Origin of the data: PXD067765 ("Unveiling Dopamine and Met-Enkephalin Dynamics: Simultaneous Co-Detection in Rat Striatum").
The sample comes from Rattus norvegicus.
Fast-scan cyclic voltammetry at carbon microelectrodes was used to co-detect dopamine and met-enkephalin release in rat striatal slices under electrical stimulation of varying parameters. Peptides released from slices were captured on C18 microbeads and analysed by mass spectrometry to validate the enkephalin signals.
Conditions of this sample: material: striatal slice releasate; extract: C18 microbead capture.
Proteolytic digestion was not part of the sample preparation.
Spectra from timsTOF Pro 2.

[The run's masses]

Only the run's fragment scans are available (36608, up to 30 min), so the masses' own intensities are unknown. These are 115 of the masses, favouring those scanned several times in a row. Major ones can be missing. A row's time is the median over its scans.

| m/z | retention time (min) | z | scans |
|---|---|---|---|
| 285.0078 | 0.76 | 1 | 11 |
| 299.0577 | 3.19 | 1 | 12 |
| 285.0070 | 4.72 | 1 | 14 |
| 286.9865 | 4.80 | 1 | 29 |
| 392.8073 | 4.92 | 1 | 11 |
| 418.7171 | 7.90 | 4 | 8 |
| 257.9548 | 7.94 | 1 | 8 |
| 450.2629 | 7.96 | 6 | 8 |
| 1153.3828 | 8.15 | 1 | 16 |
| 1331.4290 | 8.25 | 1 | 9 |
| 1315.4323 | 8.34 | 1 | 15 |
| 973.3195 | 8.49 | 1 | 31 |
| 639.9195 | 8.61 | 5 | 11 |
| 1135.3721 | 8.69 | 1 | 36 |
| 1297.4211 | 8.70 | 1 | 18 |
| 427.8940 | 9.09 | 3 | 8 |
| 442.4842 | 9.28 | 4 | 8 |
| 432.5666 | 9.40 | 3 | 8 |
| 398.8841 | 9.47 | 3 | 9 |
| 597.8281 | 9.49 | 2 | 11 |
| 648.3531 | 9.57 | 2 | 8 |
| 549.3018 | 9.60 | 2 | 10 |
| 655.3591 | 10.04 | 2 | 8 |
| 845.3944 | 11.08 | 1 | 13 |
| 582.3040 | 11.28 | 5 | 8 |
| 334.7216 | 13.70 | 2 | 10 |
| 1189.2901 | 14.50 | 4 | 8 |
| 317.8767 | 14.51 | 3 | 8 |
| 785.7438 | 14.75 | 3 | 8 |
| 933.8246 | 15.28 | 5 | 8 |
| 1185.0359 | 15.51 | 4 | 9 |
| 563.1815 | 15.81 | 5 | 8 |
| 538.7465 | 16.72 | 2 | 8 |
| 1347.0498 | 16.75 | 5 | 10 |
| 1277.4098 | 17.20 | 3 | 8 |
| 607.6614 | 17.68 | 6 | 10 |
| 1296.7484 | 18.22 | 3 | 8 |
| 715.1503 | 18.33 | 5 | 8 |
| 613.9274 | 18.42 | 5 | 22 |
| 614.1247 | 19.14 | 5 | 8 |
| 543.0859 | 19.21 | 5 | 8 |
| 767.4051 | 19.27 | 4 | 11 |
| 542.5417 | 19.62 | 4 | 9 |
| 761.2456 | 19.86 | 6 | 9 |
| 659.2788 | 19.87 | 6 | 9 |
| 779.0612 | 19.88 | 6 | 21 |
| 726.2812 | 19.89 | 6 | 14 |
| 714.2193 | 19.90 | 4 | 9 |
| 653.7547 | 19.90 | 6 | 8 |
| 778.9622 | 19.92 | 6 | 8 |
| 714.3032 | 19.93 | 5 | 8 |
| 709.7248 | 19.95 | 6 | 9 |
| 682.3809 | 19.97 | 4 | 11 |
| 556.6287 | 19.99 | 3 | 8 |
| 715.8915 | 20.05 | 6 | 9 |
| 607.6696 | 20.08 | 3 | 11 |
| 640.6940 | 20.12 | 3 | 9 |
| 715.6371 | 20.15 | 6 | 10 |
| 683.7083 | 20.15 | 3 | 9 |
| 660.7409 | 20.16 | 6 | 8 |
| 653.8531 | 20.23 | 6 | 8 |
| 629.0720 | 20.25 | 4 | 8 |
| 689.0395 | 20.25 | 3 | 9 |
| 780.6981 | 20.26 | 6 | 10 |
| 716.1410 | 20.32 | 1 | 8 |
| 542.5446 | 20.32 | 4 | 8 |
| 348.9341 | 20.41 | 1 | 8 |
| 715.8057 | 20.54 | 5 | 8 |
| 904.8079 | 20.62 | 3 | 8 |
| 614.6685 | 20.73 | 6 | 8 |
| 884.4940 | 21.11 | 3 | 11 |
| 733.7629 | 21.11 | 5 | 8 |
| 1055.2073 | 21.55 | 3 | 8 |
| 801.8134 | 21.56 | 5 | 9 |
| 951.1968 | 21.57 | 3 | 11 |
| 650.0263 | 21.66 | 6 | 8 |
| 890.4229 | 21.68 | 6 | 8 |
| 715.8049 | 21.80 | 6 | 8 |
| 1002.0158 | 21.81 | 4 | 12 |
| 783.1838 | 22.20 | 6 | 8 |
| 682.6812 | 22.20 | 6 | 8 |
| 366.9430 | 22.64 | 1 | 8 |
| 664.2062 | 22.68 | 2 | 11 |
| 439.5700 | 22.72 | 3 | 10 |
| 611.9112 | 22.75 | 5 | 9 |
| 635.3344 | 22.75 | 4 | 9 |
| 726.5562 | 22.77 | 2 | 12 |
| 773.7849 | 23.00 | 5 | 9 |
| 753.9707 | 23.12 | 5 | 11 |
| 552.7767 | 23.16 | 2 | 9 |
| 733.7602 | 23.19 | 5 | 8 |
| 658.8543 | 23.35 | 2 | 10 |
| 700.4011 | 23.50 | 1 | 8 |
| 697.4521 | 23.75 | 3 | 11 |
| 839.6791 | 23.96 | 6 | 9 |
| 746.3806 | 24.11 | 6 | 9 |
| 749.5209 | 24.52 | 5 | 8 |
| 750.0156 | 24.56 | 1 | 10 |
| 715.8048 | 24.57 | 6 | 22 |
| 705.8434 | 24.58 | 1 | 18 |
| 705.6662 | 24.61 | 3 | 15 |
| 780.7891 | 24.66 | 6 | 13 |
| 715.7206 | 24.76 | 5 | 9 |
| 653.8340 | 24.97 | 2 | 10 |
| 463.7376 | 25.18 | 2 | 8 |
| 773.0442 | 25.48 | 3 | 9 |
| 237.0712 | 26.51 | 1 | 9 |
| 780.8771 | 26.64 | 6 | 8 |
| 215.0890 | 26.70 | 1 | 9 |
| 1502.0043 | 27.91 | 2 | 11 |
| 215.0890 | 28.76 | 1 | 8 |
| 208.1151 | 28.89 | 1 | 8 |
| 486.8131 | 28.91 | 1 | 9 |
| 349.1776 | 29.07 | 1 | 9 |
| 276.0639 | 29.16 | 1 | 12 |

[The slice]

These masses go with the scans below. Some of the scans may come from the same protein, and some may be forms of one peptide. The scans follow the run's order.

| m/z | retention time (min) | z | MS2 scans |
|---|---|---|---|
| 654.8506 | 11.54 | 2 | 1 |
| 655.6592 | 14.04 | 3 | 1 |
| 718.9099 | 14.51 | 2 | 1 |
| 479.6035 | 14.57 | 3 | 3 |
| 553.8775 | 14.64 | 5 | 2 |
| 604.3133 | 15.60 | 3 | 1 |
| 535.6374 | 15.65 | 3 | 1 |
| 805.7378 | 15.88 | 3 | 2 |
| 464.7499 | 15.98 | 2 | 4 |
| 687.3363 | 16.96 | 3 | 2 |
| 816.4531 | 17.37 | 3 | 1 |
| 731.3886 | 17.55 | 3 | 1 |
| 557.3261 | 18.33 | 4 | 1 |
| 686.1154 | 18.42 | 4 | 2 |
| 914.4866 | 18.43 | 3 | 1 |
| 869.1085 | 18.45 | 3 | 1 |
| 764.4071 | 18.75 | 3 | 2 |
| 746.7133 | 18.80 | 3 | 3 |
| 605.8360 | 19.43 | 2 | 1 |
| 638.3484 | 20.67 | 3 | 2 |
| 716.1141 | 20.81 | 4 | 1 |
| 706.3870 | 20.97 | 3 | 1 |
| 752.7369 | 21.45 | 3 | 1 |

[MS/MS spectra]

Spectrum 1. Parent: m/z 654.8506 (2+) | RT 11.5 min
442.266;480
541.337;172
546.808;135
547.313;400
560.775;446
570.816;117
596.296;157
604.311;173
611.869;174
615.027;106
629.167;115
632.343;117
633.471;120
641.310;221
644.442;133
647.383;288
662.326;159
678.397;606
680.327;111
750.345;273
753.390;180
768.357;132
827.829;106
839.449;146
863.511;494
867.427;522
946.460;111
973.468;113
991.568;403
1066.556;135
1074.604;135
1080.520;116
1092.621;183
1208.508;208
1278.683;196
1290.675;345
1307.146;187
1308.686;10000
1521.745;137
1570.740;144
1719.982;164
Peaks accounted for: 442.266 y4, 541.337 y5, 546.808 y11^2+, 560.775 b11^2+, 596.296 b12^2+, 678.397 y6, 750.345 b8-18, 768.357 b8, 863.511 y8, 867.427 b9, 946.460 b10-18, 991.568 y10, 1074.604 y11-18, 1092.621 y11, 1308.686 prec
Leading candidate: SETGAGKHVPRAV, high, 99%
Protein: Tubulin alpha-1B chain (Tuba1b, Q6P9V9) (or a close relative)

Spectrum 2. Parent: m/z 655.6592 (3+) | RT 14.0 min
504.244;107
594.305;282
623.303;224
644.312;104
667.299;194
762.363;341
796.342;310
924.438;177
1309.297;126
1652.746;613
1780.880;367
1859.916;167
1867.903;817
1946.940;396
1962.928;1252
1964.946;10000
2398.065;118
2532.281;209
Peaks accounted for: 504.244 y4, 623.303 y15^3+, 667.299 y5, 762.363 y12^2+, 796.342 y6, 924.438 y7, 1652.746 y13, 1780.880 y14, 1859.916 b15, 1867.903 y15, 1964.946 prec
Leading candidate: PSKETIQQEKEYNQRS, high, 99%
Protein: Thymosin beta (Tmsb15b2, P97563)

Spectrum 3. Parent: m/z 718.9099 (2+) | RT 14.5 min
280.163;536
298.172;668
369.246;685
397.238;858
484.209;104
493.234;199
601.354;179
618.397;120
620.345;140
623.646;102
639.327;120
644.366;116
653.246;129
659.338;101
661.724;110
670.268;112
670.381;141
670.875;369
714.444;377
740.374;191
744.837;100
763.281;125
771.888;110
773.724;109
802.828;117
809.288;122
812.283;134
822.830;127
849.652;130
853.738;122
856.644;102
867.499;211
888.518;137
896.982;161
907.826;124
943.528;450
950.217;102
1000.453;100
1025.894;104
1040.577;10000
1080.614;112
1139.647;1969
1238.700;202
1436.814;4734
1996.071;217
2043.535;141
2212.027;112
Peaks accounted for: 280.163 b3-18, 298.172 b3, 369.246 a4, 397.238 b4, 601.354 y5, 670.381 y13^2+, 714.444 y6, 943.528 y9, 1040.577 y10, 1139.647 y11, 1238.700 y12, 1436.814 prec
Leading candidate: PTVVPGGDLAKVQR, high, 99%
Protein: Tubulin alpha-1B chain (Tuba1b, Q6P9V9) (or a close relative)

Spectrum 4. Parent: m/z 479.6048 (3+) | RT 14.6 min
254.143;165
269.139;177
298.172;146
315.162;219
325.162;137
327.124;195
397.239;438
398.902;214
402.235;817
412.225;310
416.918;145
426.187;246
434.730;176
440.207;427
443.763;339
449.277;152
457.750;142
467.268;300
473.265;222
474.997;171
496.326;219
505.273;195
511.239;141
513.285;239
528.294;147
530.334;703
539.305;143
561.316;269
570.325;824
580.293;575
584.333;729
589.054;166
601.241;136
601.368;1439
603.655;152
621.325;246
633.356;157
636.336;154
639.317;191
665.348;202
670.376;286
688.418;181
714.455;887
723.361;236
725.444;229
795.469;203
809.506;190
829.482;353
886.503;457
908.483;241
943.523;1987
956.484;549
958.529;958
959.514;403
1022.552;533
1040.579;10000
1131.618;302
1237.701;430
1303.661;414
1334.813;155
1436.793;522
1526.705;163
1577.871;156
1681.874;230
The same neutral mass as scan 3, at another charge and at about the same time. Shared peaks include scan 3's b3, b4, y5, y6, y9, y10 and y13^2+.
Peaks accounted for: 254.143 int. VPG, 298.172 b3, 327.124 int. PGGD, 397.239 b4, 402.235 y3, 440.207 int. PGGDL, 443.763 y8^2+, 511.239 int. PGGDLA, 530.334 y4, 561.316 y11-18^2+, 570.325 y11^2+, 584.333 y5-17, 601.368 y5, 670.376 y13^2+, 714.455 y6, 723.361 b8, 829.482 y7, 886.503 y8, 943.523 y9, 1022.552 y10-18, 1040.579 y10, 1436.793 prec
Leading candidate: PTVVPGGDLAKVQR, high, 99%
Protein: Tubulin alpha-1B chain (Tuba1b, Q6P9V9) (or a close relative)

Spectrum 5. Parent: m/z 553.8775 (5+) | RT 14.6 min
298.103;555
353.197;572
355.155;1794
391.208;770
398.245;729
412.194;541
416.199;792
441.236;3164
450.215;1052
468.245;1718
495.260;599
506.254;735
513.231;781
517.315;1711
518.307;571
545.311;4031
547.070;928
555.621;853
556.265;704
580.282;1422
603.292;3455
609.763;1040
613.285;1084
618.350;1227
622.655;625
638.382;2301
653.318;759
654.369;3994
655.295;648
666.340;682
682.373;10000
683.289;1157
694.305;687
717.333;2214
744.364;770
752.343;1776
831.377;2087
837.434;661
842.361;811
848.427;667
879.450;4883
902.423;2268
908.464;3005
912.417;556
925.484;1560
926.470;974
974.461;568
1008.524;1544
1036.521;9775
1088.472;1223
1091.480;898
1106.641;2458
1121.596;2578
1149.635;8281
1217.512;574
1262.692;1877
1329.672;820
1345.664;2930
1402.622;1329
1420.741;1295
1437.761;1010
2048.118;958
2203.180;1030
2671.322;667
Peaks accounted for: 355.155 int. PEQ, 391.208 int. YAR, 398.245 b3, 416.199 y7^2+, 468.245 int. PEQL, 495.260 int. LFHP, 517.315 a4, 545.311 b4, 603.292 y5, 654.369 a5, 682.373 b5, 717.333 y6, 752.343 y14^2+, 831.377 y7, 902.423 y8, 908.464 b7, 1008.524 a8, 1036.521 b8, 1088.472 y10, 1217.512 y11, 1262.692 b10, 1402.622 y13, 1420.741 b12
Leading candidate: RQLFHPEQLITGKEDAANNYARGH, high, 99%
Protein: Tubulin alpha-1B chain (Tuba1b, Q6P9V9) (or a close relative)

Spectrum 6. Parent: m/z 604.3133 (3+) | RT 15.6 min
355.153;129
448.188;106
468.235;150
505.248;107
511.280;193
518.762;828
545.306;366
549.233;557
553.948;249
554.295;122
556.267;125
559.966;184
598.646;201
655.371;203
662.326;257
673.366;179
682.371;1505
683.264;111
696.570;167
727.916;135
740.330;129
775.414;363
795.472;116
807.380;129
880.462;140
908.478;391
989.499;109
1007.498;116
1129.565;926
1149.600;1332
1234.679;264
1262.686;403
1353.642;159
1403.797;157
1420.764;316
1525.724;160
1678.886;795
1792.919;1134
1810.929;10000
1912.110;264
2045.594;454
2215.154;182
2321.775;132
Compared with scan 5, this peptide measures about 954.43 Da lighter. Recurring here: that scan's b4, b5, b7, b10 and b12. Shifted by that mass: scan 5's y13 to 448.188 (y4 here).
Peaks accounted for: 355.153 int. PEQ, 448.188 y4, 468.235 int. PEQL, 518.762 b8^2+, 545.306 b4, 549.233 y5, 556.267 y10-18^2+, 598.646 prec-17^3+, 662.326 y6, 673.366 b11-18^2+, 682.371 b5, 775.414 y7, 880.462 a7, 908.478 b7, 1129.565 y10, 1149.600 b9, 1234.679 a10, 1262.686 b10, 1420.764 b12, 1810.929 prec
Leading candidate: RQLFHPEQLITGKED, high, 99%
Protein: Tubulin alpha-1B chain (Tuba1b, Q6P9V9) (or a close relative)

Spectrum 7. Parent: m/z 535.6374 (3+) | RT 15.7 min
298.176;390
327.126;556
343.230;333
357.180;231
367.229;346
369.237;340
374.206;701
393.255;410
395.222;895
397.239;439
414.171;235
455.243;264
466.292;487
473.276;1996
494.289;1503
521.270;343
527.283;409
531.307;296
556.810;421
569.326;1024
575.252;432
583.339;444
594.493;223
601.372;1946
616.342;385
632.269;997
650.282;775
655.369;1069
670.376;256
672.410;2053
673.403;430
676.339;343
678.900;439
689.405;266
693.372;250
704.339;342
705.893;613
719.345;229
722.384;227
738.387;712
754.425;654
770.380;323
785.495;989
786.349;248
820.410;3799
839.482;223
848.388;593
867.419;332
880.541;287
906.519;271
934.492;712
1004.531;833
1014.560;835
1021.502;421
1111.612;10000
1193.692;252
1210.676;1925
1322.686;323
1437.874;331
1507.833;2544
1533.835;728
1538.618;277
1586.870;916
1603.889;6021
Peaks accounted for: 298.176 int. PTV, 327.126 int. PGGD, 357.180 y3-17, 367.229 a4, 374.206 y3, 393.255 y7^2+, 395.222 b4, 397.239 int. PTVV, 466.292 a5, 473.276 y4, 494.289 b5, 601.372 y5, 616.342 b13^2+, 655.369 y13^2+, 672.410 y6, 673.403 y6 M+1, 705.893 y14^2+, 754.425 y15^2+, 785.495 y7, 820.410 b9, 1004.531 b11, 1014.560 y10, 1111.612 y11, 1210.676 y12, 1507.833 y15
Leading candidate: PPTVVPGGDLAKVQRA, high, 99%
Protein: Tubulin alpha-1B chain (Tuba1b, Q6P9V9) (or a close relative)

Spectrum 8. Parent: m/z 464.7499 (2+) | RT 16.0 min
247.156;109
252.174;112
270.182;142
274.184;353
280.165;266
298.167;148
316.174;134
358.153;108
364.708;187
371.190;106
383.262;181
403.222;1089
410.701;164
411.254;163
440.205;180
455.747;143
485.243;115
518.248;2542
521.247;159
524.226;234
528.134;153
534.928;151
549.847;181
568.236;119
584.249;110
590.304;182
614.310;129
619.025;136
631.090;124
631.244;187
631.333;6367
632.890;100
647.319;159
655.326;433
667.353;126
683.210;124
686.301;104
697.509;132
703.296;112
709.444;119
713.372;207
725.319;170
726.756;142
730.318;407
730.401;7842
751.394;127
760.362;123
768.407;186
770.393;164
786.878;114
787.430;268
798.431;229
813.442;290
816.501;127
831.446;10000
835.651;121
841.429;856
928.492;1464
Peaks accounted for: 270.182 a3, 274.184 y2, 280.165 b3-18, 298.167 b3, 316.174 y5^2+, 358.153 int. IDE, 383.262 a4, 403.222 y3, 411.254 b4, 455.747 prec-18^2+, 518.248 y4, 614.310 y5-17, 631.333 y5, 655.326 b6, 713.372 y6-17, 730.401 y6, 813.442 y7-18, 831.446 y7, 928.492 prec
Leading candidate: PTVIDEVR, fairly high, 95%
Protein: Tubulin alpha-1B chain (Tuba1b, Q6P9V9) (or a close relative)

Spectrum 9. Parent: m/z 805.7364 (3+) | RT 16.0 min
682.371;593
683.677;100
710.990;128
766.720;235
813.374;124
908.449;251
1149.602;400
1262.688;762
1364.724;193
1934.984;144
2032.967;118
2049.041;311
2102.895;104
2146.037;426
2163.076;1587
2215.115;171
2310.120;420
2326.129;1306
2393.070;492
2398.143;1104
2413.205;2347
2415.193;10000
Compared with scan 6, this peptide measures about 604.27 Da heavier. Recurring here: that scan's b5, b9 and b10.
Peaks accounted for: 682.371 b5, 1149.602 b9, 1262.688 b10, 1934.984 b17, 2049.041 b18, 2146.037 b19-17, 2163.076 b19, 2326.129 b20, 2415.193 prec
Leading candidate: RQLFHPEQLITGKEDAANNYA, fairly high, 90%
Protein: Tubulin alpha-1B chain (Tuba1b, Q6P9V9) (or a close relative)

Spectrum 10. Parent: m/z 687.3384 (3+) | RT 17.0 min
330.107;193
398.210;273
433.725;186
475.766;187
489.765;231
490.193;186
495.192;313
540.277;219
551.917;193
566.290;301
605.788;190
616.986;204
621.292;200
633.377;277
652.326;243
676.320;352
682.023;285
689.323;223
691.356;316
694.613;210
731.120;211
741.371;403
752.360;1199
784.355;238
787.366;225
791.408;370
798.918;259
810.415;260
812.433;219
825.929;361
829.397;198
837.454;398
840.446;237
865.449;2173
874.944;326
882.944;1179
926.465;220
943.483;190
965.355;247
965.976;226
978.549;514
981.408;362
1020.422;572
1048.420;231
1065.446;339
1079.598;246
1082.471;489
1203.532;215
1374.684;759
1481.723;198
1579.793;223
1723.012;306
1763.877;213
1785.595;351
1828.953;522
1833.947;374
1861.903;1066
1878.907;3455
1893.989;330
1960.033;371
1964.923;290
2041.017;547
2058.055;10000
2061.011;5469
Peaks accounted for: 398.210 b3, 489.765 b8^2+, 540.277 b9^2+, 752.360 b6, 825.929 b15^2+, 837.454 a7, 865.449 b7, 882.944 b16^2+, 978.549 b8, 981.408 y9, 1065.446 y10-17, 1079.598 b9, 1082.471 y10, 1579.793 b14, 1861.903 b17-17, 1878.907 b17
Leading candidate: LFHPEQLITGKEDAANNY, high, 99%
Protein: Tubulin alpha-1B chain (Tuba1b, Q6P9V9) (or a close relative)

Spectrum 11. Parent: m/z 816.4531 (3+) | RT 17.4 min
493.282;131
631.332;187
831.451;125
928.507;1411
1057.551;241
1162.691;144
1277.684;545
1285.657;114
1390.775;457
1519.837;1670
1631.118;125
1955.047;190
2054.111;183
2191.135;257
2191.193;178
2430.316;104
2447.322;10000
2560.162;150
Peaks accounted for: 493.282 b5, 631.332 y5, 831.451 y7, 928.507 y8, 1057.551 y9, 1162.691 b11, 1277.684 b12, 1285.657 y11, 1390.775 b13, 1519.837 b14, 1955.047 y17, 2054.111 y18, 2191.193 y19, 2447.322 prec
Leading candidate: AGKHVPRAVFVDLEPTVIDEVR, fairly high, 90%
Protein: Tubulin alpha-1B chain (Tuba1b, Q6P9V9) (or a close relative)

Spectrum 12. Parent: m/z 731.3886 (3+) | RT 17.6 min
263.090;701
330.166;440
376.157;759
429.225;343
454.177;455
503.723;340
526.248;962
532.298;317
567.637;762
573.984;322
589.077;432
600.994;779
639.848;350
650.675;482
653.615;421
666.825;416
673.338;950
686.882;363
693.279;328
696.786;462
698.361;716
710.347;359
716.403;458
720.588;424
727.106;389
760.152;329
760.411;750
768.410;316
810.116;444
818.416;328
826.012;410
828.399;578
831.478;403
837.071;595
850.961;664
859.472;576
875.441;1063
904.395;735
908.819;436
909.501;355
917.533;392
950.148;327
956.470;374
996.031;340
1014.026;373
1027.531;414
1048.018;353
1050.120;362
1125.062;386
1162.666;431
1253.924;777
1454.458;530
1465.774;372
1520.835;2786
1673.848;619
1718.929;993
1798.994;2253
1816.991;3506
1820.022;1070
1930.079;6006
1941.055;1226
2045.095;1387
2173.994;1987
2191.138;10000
Peaks accounted for: 263.090 y2, 376.157 y3, 429.225 int. TVID, 532.298 b10^2+, 673.338 y6, 686.882 b13-18^2+, 760.411 b14^2+, 850.961 b16-17^2+, 859.472 b16^2+, 1014.026 b19-18^2+, 1162.666 b11, 1798.994 y16, 1816.991 b17, 1930.079 b18, 2045.095 b19
Leading candidate: AGKHVPRAVFVDLEPTVIDE, fairly high, 90%
Protein: Tubulin alpha-1B chain (Tuba1b, Q6P9V9) (or a close relative)

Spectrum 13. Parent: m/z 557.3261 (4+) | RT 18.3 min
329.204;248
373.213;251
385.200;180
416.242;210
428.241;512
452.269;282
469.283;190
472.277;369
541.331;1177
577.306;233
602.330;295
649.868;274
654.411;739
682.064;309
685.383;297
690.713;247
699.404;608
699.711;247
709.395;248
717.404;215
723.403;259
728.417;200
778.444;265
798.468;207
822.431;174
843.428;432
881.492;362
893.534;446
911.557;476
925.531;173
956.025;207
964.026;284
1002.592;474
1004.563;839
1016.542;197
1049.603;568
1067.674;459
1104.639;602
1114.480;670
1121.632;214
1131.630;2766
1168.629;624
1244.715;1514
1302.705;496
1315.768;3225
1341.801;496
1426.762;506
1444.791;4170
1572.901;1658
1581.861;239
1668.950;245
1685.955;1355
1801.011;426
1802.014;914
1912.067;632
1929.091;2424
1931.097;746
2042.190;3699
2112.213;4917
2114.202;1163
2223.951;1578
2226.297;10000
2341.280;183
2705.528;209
Peaks accounted for: 428.241 int. AIKD, 472.277 int. TRTI, 541.331 b5, 649.868 y11-17^2+, 654.411 b6, 778.444 y13-17^2+, 893.534 b8-18, 911.557 b8, 956.025 y16-18^2+, 1002.592 y8, 1131.630 y9, 1244.715 y10, 1315.768 y11, 1426.762 y12-18, 1444.791 y12, 1572.901 y13, 1668.950 y14-17, 1685.955 y14, 1801.011 y15, 1802.014 y15 M+1, 1912.067 y16-17, 1929.091 y16, 2042.190 y17, 2226.297 prec
Leading candidate: LAIKDIKEAIEEVKTRTIR, high, 99%
Protein: Amyloid-beta A4 precursor protein-binding family A member 1 (Apba1, O35430)

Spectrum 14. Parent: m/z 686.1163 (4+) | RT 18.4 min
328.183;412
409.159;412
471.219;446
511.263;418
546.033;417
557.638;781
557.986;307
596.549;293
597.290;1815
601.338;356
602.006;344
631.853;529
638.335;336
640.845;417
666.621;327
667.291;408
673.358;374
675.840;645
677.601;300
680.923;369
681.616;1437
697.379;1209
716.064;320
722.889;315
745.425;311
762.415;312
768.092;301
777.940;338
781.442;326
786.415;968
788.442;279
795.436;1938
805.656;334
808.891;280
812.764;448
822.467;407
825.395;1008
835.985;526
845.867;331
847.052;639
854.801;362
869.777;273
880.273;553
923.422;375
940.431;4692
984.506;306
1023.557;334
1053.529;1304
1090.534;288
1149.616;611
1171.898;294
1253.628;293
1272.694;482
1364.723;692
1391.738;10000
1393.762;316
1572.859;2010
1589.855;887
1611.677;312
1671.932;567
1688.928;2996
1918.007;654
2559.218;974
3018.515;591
Peaks accounted for: 328.183 int. VDL, 597.290 y5, 601.338 b16^3+, 631.853 b11^2+, 675.840 y12^2+, 681.616 prec-18^4+, 786.415 b14-18^2+, 795.436 b14^2+, 825.395 y7, 835.985 b15-18^2+, 923.422 y8-17, 940.431 y8, 1023.557 b18^2+, 1053.529 y9, 1149.616 b10, 1253.628 y11, 1391.738 b12, 1572.859 b14-17, 1589.855 b14, 1671.932 b15-17, 1688.928 b15
Leading candidate: KHVPRAVFVDLEPTVIDEVRTGTY, fairly high, 90%
Protein: Tubulin alpha-1B chain (Tuba1b, Q6P9V9) (or a close relative)

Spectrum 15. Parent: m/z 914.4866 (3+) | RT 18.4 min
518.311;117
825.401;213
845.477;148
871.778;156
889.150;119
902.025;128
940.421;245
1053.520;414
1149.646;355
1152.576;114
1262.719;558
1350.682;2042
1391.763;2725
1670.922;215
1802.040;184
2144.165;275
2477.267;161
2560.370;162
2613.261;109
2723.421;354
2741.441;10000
Same neutral mass as scan 14, in a different charge state and at about the same time. Shared peaks include scan 14's b12, y7, y8 and y9.
Peaks accounted for: 825.401 y7, 871.778 y23^3+, 940.421 y8, 1053.520 y9, 1149.646 b10, 1152.576 y10, 1262.719 b11, 1350.682 y12, 1391.763 b12, 1670.922 b15-18, 1802.040 b16, 2560.370 b23, 2741.441 prec
Leading candidate: KHVPRAVFVDLEPTVIDEVRTGTY, fairly high, 90%
Protein: Tubulin alpha-1B chain (Tuba1b, Q6P9V9) (or a close relative)

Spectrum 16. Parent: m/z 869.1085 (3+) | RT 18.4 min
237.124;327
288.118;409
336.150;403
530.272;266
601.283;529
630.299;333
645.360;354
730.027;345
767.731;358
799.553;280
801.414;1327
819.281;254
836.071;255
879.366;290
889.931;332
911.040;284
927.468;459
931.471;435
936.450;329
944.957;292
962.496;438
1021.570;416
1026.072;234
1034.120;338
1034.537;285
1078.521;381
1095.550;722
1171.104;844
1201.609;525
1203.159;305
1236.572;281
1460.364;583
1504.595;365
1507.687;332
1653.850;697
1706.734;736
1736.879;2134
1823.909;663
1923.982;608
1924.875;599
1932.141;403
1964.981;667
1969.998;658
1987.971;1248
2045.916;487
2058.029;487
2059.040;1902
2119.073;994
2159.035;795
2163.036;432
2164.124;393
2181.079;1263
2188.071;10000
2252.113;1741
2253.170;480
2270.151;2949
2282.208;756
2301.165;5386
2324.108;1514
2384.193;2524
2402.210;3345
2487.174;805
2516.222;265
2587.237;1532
Peaks accounted for: 237.124 a2, 288.118 y3-17, 336.150 b3, 601.283 y6-17, 645.360 b6, 936.450 b17-17^2+, 944.957 b17^2+, 1078.521 y20-17^2+, 1171.104 y22^2+, 1201.609 b22^2+, 1969.998 b18-18, 1987.971 b18, 2059.040 b19, 2188.071 b20, 2252.113 y21-18, 2253.170 y21-17, 2270.151 y21, 2301.165 b21, 2324.108 y22-17, 2384.193 b22-18, 2402.210 b22, 2487.174 y23-17, 2516.222 b23
Leading candidate: TYAPVISAEKAYHEQLSVAEITNA, fairly high, 90%
Protein: Tubulin alpha-1B chain (Tuba1b, Q6P9V9) (or a close relative)

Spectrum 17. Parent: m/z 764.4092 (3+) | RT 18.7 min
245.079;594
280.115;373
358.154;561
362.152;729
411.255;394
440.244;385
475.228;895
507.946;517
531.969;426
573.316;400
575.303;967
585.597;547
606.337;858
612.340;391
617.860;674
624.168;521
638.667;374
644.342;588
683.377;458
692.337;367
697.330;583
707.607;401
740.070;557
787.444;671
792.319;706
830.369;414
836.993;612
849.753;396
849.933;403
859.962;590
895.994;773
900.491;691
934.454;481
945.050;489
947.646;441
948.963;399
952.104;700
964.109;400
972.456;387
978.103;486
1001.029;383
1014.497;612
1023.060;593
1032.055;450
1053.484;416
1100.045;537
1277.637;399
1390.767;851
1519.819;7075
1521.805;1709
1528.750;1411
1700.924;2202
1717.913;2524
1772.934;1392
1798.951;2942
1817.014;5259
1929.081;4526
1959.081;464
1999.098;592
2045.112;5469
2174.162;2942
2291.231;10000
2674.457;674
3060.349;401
Relative to scan 12, the neutral mass is about 99.06 Da heavier. Recurring here: scan 12's b17 and b19. Shifted by that mass: that scan's y2 to 362.152 (y3 here), y3 to 475.228 (y4 here).
Peaks accounted for: 245.079 int. DE, 358.154 int. DLE, 362.152 y3, 411.255 int. PTVI, 475.228 y4, 573.316 b6-17, 900.491 b17-17^2+, 1014.497 y9, 1023.060 b19^2+, 1390.767 b13, 1519.819 b14, 1700.924 b16-17, 1717.913 b16, 1798.951 y16, 1817.014 b17, 2045.112 b19, 2174.162 b20, 2291.231 prec
Leading candidate: AGKHVPRAVFVDLEPTVIDEV, fairly high, 90%
Protein: Tubulin alpha-1B chain (Tuba1b, Q6P9V9) (or a close relative)

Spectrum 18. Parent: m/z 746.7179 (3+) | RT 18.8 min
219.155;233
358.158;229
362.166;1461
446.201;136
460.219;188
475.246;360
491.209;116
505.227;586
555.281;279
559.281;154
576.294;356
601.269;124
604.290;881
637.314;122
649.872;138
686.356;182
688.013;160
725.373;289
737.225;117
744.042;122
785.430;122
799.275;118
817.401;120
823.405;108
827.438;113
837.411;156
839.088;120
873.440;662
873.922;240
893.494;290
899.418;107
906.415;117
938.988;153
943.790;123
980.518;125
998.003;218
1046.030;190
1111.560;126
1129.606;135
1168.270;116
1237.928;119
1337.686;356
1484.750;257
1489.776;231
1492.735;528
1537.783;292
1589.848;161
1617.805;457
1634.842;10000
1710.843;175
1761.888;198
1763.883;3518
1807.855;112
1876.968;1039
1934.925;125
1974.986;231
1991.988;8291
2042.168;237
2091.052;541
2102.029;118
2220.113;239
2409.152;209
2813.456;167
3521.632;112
Peaks accounted for: 358.158 int. DLE, 362.166 b3, 475.246 b4, 555.281 y9^2+, 576.294 a5, 604.290 b5, 827.438 b15-18^2+, 873.440 y15-18^2+, 873.922 y15-17^2+, 938.988 y16^2+, 980.518 y8, 1046.030 y18^2+, 1111.560 b10-18, 1337.686 y11, 1537.783 y13, 1617.805 y14-17, 1634.842 y14, 1763.883 y15, 1876.968 y16, 1974.986 y17-17, 1991.988 y17, 2091.052 y18
Leading candidate: FVDLEPTVIDEVRTGTYRQ, high, 99%
Protein: Tubulin alpha-1B chain (Tuba1b, Q6P9V9) (or a close relative)

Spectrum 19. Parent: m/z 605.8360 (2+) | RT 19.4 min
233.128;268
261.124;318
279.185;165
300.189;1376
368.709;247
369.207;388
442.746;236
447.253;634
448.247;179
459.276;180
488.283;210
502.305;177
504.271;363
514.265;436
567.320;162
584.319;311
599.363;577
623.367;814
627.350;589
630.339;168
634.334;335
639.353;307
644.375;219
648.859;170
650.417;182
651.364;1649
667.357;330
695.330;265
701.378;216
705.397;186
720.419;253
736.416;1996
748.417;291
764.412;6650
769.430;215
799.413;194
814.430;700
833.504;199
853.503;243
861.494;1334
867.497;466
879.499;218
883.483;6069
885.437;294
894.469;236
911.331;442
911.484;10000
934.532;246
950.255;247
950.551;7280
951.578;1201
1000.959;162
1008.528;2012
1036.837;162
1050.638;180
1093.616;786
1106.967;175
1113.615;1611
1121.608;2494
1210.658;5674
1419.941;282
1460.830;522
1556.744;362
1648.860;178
Peaks accounted for: 233.128 a2, 261.124 b2, 300.189 y3, 447.253 y4, 514.265 b4, 584.319 y5, 599.363 a5, 627.350 b5, 651.364 int. PRIHF, 736.416 a6, 748.417 int. PRIHFP, 764.412 b6, 853.503 y7, 883.483 a7, 894.469 b7-17, 911.484 b7, 950.551 y8, 1008.528 b8, 1093.616 a9, 1113.615 y9, 1121.608 b9, 1210.658 prec
Leading candidate: PYPRIHFPLA, high, 99%
Protein: Tubulin alpha-1B chain (Tuba1b, Q6P9V9) (or a close relative)

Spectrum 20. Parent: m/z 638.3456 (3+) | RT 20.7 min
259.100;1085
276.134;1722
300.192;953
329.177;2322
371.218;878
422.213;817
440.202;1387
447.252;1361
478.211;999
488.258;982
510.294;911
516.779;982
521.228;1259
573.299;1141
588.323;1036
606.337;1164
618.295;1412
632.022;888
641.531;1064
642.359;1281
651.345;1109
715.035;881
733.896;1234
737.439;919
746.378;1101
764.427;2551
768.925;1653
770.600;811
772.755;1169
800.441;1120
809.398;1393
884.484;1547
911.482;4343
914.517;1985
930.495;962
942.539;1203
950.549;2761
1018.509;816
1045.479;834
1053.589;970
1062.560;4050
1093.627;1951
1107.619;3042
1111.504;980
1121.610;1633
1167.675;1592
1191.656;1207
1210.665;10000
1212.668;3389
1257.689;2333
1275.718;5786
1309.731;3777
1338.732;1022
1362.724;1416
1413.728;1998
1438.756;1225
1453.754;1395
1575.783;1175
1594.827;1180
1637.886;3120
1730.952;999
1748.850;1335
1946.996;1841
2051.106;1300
Against scan 19, the neutral mass is about 702.36 Da heavier. Shared peaks include that scan's y3, y4 and y8.
Peaks accounted for: 259.100 b2-17, 276.134 b2, 300.192 y3, 329.177 int. TNL, 447.252 y4, 733.896 b12^2+, 768.925 y13^2+, 800.441 b7, 950.549 y8, 1210.665 y10, 1309.731 y11, 1637.886 y14
Leading candidate: FQTNLVPYPRIHFPLA, high, 99%
Protein: Tubulin alpha-1B chain (Tuba1b, Q6P9V9) (or a close relative)

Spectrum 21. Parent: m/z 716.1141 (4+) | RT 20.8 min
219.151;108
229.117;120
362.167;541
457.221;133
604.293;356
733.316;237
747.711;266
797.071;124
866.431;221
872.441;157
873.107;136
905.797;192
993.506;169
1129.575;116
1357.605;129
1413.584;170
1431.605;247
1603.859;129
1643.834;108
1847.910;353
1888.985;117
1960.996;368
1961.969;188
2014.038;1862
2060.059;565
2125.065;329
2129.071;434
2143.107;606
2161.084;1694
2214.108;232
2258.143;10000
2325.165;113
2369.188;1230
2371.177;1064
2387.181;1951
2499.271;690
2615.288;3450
Compared with scan 18, this peptide measures about 623.30 Da heavier. Recurring here: scan 18's b3 and b5. Moved by the same mass: that scan's y11 to 1960.996 (y16 here), y13 to 2161.084 (y18 here), y14 to 2258.143 (y19 here), y15 to 2387.181 (y20 here), y17 to 2615.288 (y22 here).
Peaks accounted for: 219.151 a2, 229.117 int. DL, 362.167 b3, 457.221 int. VDLE, 604.293 b5, 872.441 y22^3+, 873.107 b22^3+, 1129.575 b10, 1603.859 y13, 1847.910 y15, 1960.996 y16, 1961.969 y16 M+1, 2060.059 y17, 2143.107 y18-18, 2161.084 y18, 2258.143 y19, 2369.188 y20-18, 2387.181 y20, 2615.288 y22
Leading candidate: FVDLEPTVIDEVRTGTYRQLFHPE, fairly high, 90%
Protein: Tubulin alpha-1B chain (Tuba1b, Q6P9V9) (or a close relative)

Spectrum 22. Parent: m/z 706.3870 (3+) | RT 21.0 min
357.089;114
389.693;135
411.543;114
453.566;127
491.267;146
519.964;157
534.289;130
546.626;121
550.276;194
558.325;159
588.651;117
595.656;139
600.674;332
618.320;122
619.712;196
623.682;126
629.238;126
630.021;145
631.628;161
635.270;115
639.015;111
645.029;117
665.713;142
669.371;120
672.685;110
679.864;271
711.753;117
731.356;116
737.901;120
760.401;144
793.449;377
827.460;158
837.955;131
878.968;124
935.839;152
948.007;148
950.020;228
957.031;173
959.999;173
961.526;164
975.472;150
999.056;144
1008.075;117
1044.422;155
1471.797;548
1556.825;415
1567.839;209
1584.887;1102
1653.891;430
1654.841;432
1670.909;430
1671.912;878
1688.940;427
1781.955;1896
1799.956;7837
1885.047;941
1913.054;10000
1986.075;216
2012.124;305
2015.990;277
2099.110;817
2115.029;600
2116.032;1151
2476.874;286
Peaks accounted for: 679.864 b11^2+, 760.401 b6, 827.460 b14-18^2+, 957.031 b16^2+, 975.472 b8, 1471.797 b12, 1567.839 b13-17, 1584.887 b13, 1653.891 b14-18, 1671.912 b14, 1781.955 b15-18, 1799.956 b15, 1885.047 a16, 1913.054 b16, 1986.075 y17-18, 2012.124 b17
Leading candidate: IERPTYTNLNRLISQIVS, fairly high, 95%
Protein: Tubulin alpha-1B chain (Tuba1b, Q6P9V9) (or a close relative)

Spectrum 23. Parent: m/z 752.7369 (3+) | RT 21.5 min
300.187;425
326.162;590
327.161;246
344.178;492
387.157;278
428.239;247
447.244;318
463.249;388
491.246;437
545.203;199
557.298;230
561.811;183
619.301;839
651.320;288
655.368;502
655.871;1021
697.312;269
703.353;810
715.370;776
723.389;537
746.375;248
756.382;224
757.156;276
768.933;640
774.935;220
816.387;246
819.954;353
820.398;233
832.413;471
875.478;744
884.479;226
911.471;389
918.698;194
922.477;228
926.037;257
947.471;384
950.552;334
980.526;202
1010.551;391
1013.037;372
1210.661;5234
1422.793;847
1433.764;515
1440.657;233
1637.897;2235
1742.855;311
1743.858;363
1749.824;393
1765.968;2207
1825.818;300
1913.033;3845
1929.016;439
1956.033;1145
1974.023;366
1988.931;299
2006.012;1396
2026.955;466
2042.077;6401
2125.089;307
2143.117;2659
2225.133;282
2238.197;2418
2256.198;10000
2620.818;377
Against scan 20, the neutral mass is about 343.17 Da heavier. The peaks in common include scan 20's y3, y8, y10, y13^2+ and y14. Moved by the same mass: scan 20's b2 to 619.301 (b5 here).
Peaks accounted for: 300.187 y3, 326.162 b3-18, 327.161 b3-18 M+1, 344.178 b3, 428.239 int. TNLV, 463.249 a4, 491.246 b4, 557.298 y9^2+, 619.301 b5, 655.368 y11^2+, 768.933 y13^2+, 816.387 b7-18, 947.471 b8, 950.552 y8, 1013.037 y17-17^2+, 1210.661 y10, 1422.793 y12, 1637.897 y14, 1765.968 y15, 1913.033 y16, 2042.077 y17, 2125.089 y18-18, 2143.117 y18, 2256.198 prec
Leading candidate: LTEFQTNLVPYPRIHFPLA, high, 99%
Protein: Tubulin alpha-1B chain (Tuba1b, Q6P9V9) (or a close relative)

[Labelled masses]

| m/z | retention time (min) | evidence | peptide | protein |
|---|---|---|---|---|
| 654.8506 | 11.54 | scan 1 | SETGAGKHVPRAV | Tuba1b (or a close relative) |
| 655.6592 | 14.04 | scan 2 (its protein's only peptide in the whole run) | PSKETIQQEKEYNQRS | Tmsb15b2 (rests on one peptide) |
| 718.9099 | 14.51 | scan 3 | PTVVPGGDLAKVQR | Tuba1b (or a close relative) |
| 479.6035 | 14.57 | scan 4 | PTVVPGGDLAKVQR | Tuba1b (or a close relative) |
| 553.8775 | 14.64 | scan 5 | RQLFHPEQLITGKEDAANNYARGH | Tuba1b (or a close relative) |
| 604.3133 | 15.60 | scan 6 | RQLFHPEQLITGKED | Tuba1b (or a close relative) |
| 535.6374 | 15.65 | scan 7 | PPTVVPGGDLAKVQRA | Tuba1b (or a close relative) |
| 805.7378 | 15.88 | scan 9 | RQLFHPEQLITGKEDAANNYA | Tuba1b (or a close relative) |
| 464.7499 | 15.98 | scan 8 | PTVIDEVR | Tuba1b (or a close relative) |
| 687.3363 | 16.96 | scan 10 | LFHPEQLITGKEDAANNY | Tuba1b (or a close relative) |
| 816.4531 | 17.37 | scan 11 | AGKHVPRAVFVDLEPTVIDEVR | Tuba1b (or a close relative) |
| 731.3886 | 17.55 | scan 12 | AGKHVPRAVFVDLEPTVIDE | Tuba1b (or a close relative) |
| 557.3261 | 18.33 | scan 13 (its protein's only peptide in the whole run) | LAIKDIKEAIEEVKTRTIR | Apba1 (rests on one peptide) |
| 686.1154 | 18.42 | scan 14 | KHVPRAVFVDLEPTVIDEVRTGTY | Tuba1b (or a close relative) |
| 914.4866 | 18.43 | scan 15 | KHVPRAVFVDLEPTVIDEVRTGTY | Tuba1b (or a close relative) |
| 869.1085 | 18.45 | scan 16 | TYAPVISAEKAYHEQLSVAEITNA | Tuba1b (or a close relative) |
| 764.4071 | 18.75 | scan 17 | AGKHVPRAVFVDLEPTVIDEV | Tuba1b (or a close relative) |
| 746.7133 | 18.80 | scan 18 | FVDLEPTVIDEVRTGTYRQ | Tuba1b (or a close relative) |
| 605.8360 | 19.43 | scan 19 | PYPRIHFPLA | Tuba1b (or a close relative) |
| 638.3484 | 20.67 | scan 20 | FQTNLVPYPRIHFPLA | Tuba1b (or a close relative) |
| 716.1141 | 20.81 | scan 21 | FVDLEPTVIDEVRTGTYRQLFHPE | Tuba1b (or a close relative) |
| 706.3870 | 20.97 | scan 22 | IERPTYTNLNRLISQIVS | Tuba1b (or a close relative) |
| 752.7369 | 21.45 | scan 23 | LTEFQTNLVPYPRIHFPLA | Tuba1b (or a close relative) |

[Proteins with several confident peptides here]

- Scans 1, 3, 4, 5, 6, 7, 8, 9, 10, 11, 12, 14, 15, 16, 17, 18, 19, 20, 21, 22 and 23: 19 peptides of Tubulin alpha-1B chain (Tuba1b, Q6P9V9). These scans cover residues 54-107, 219-236, 252-294 and 359-374 of its 451 residues. Each could also come from a close relative.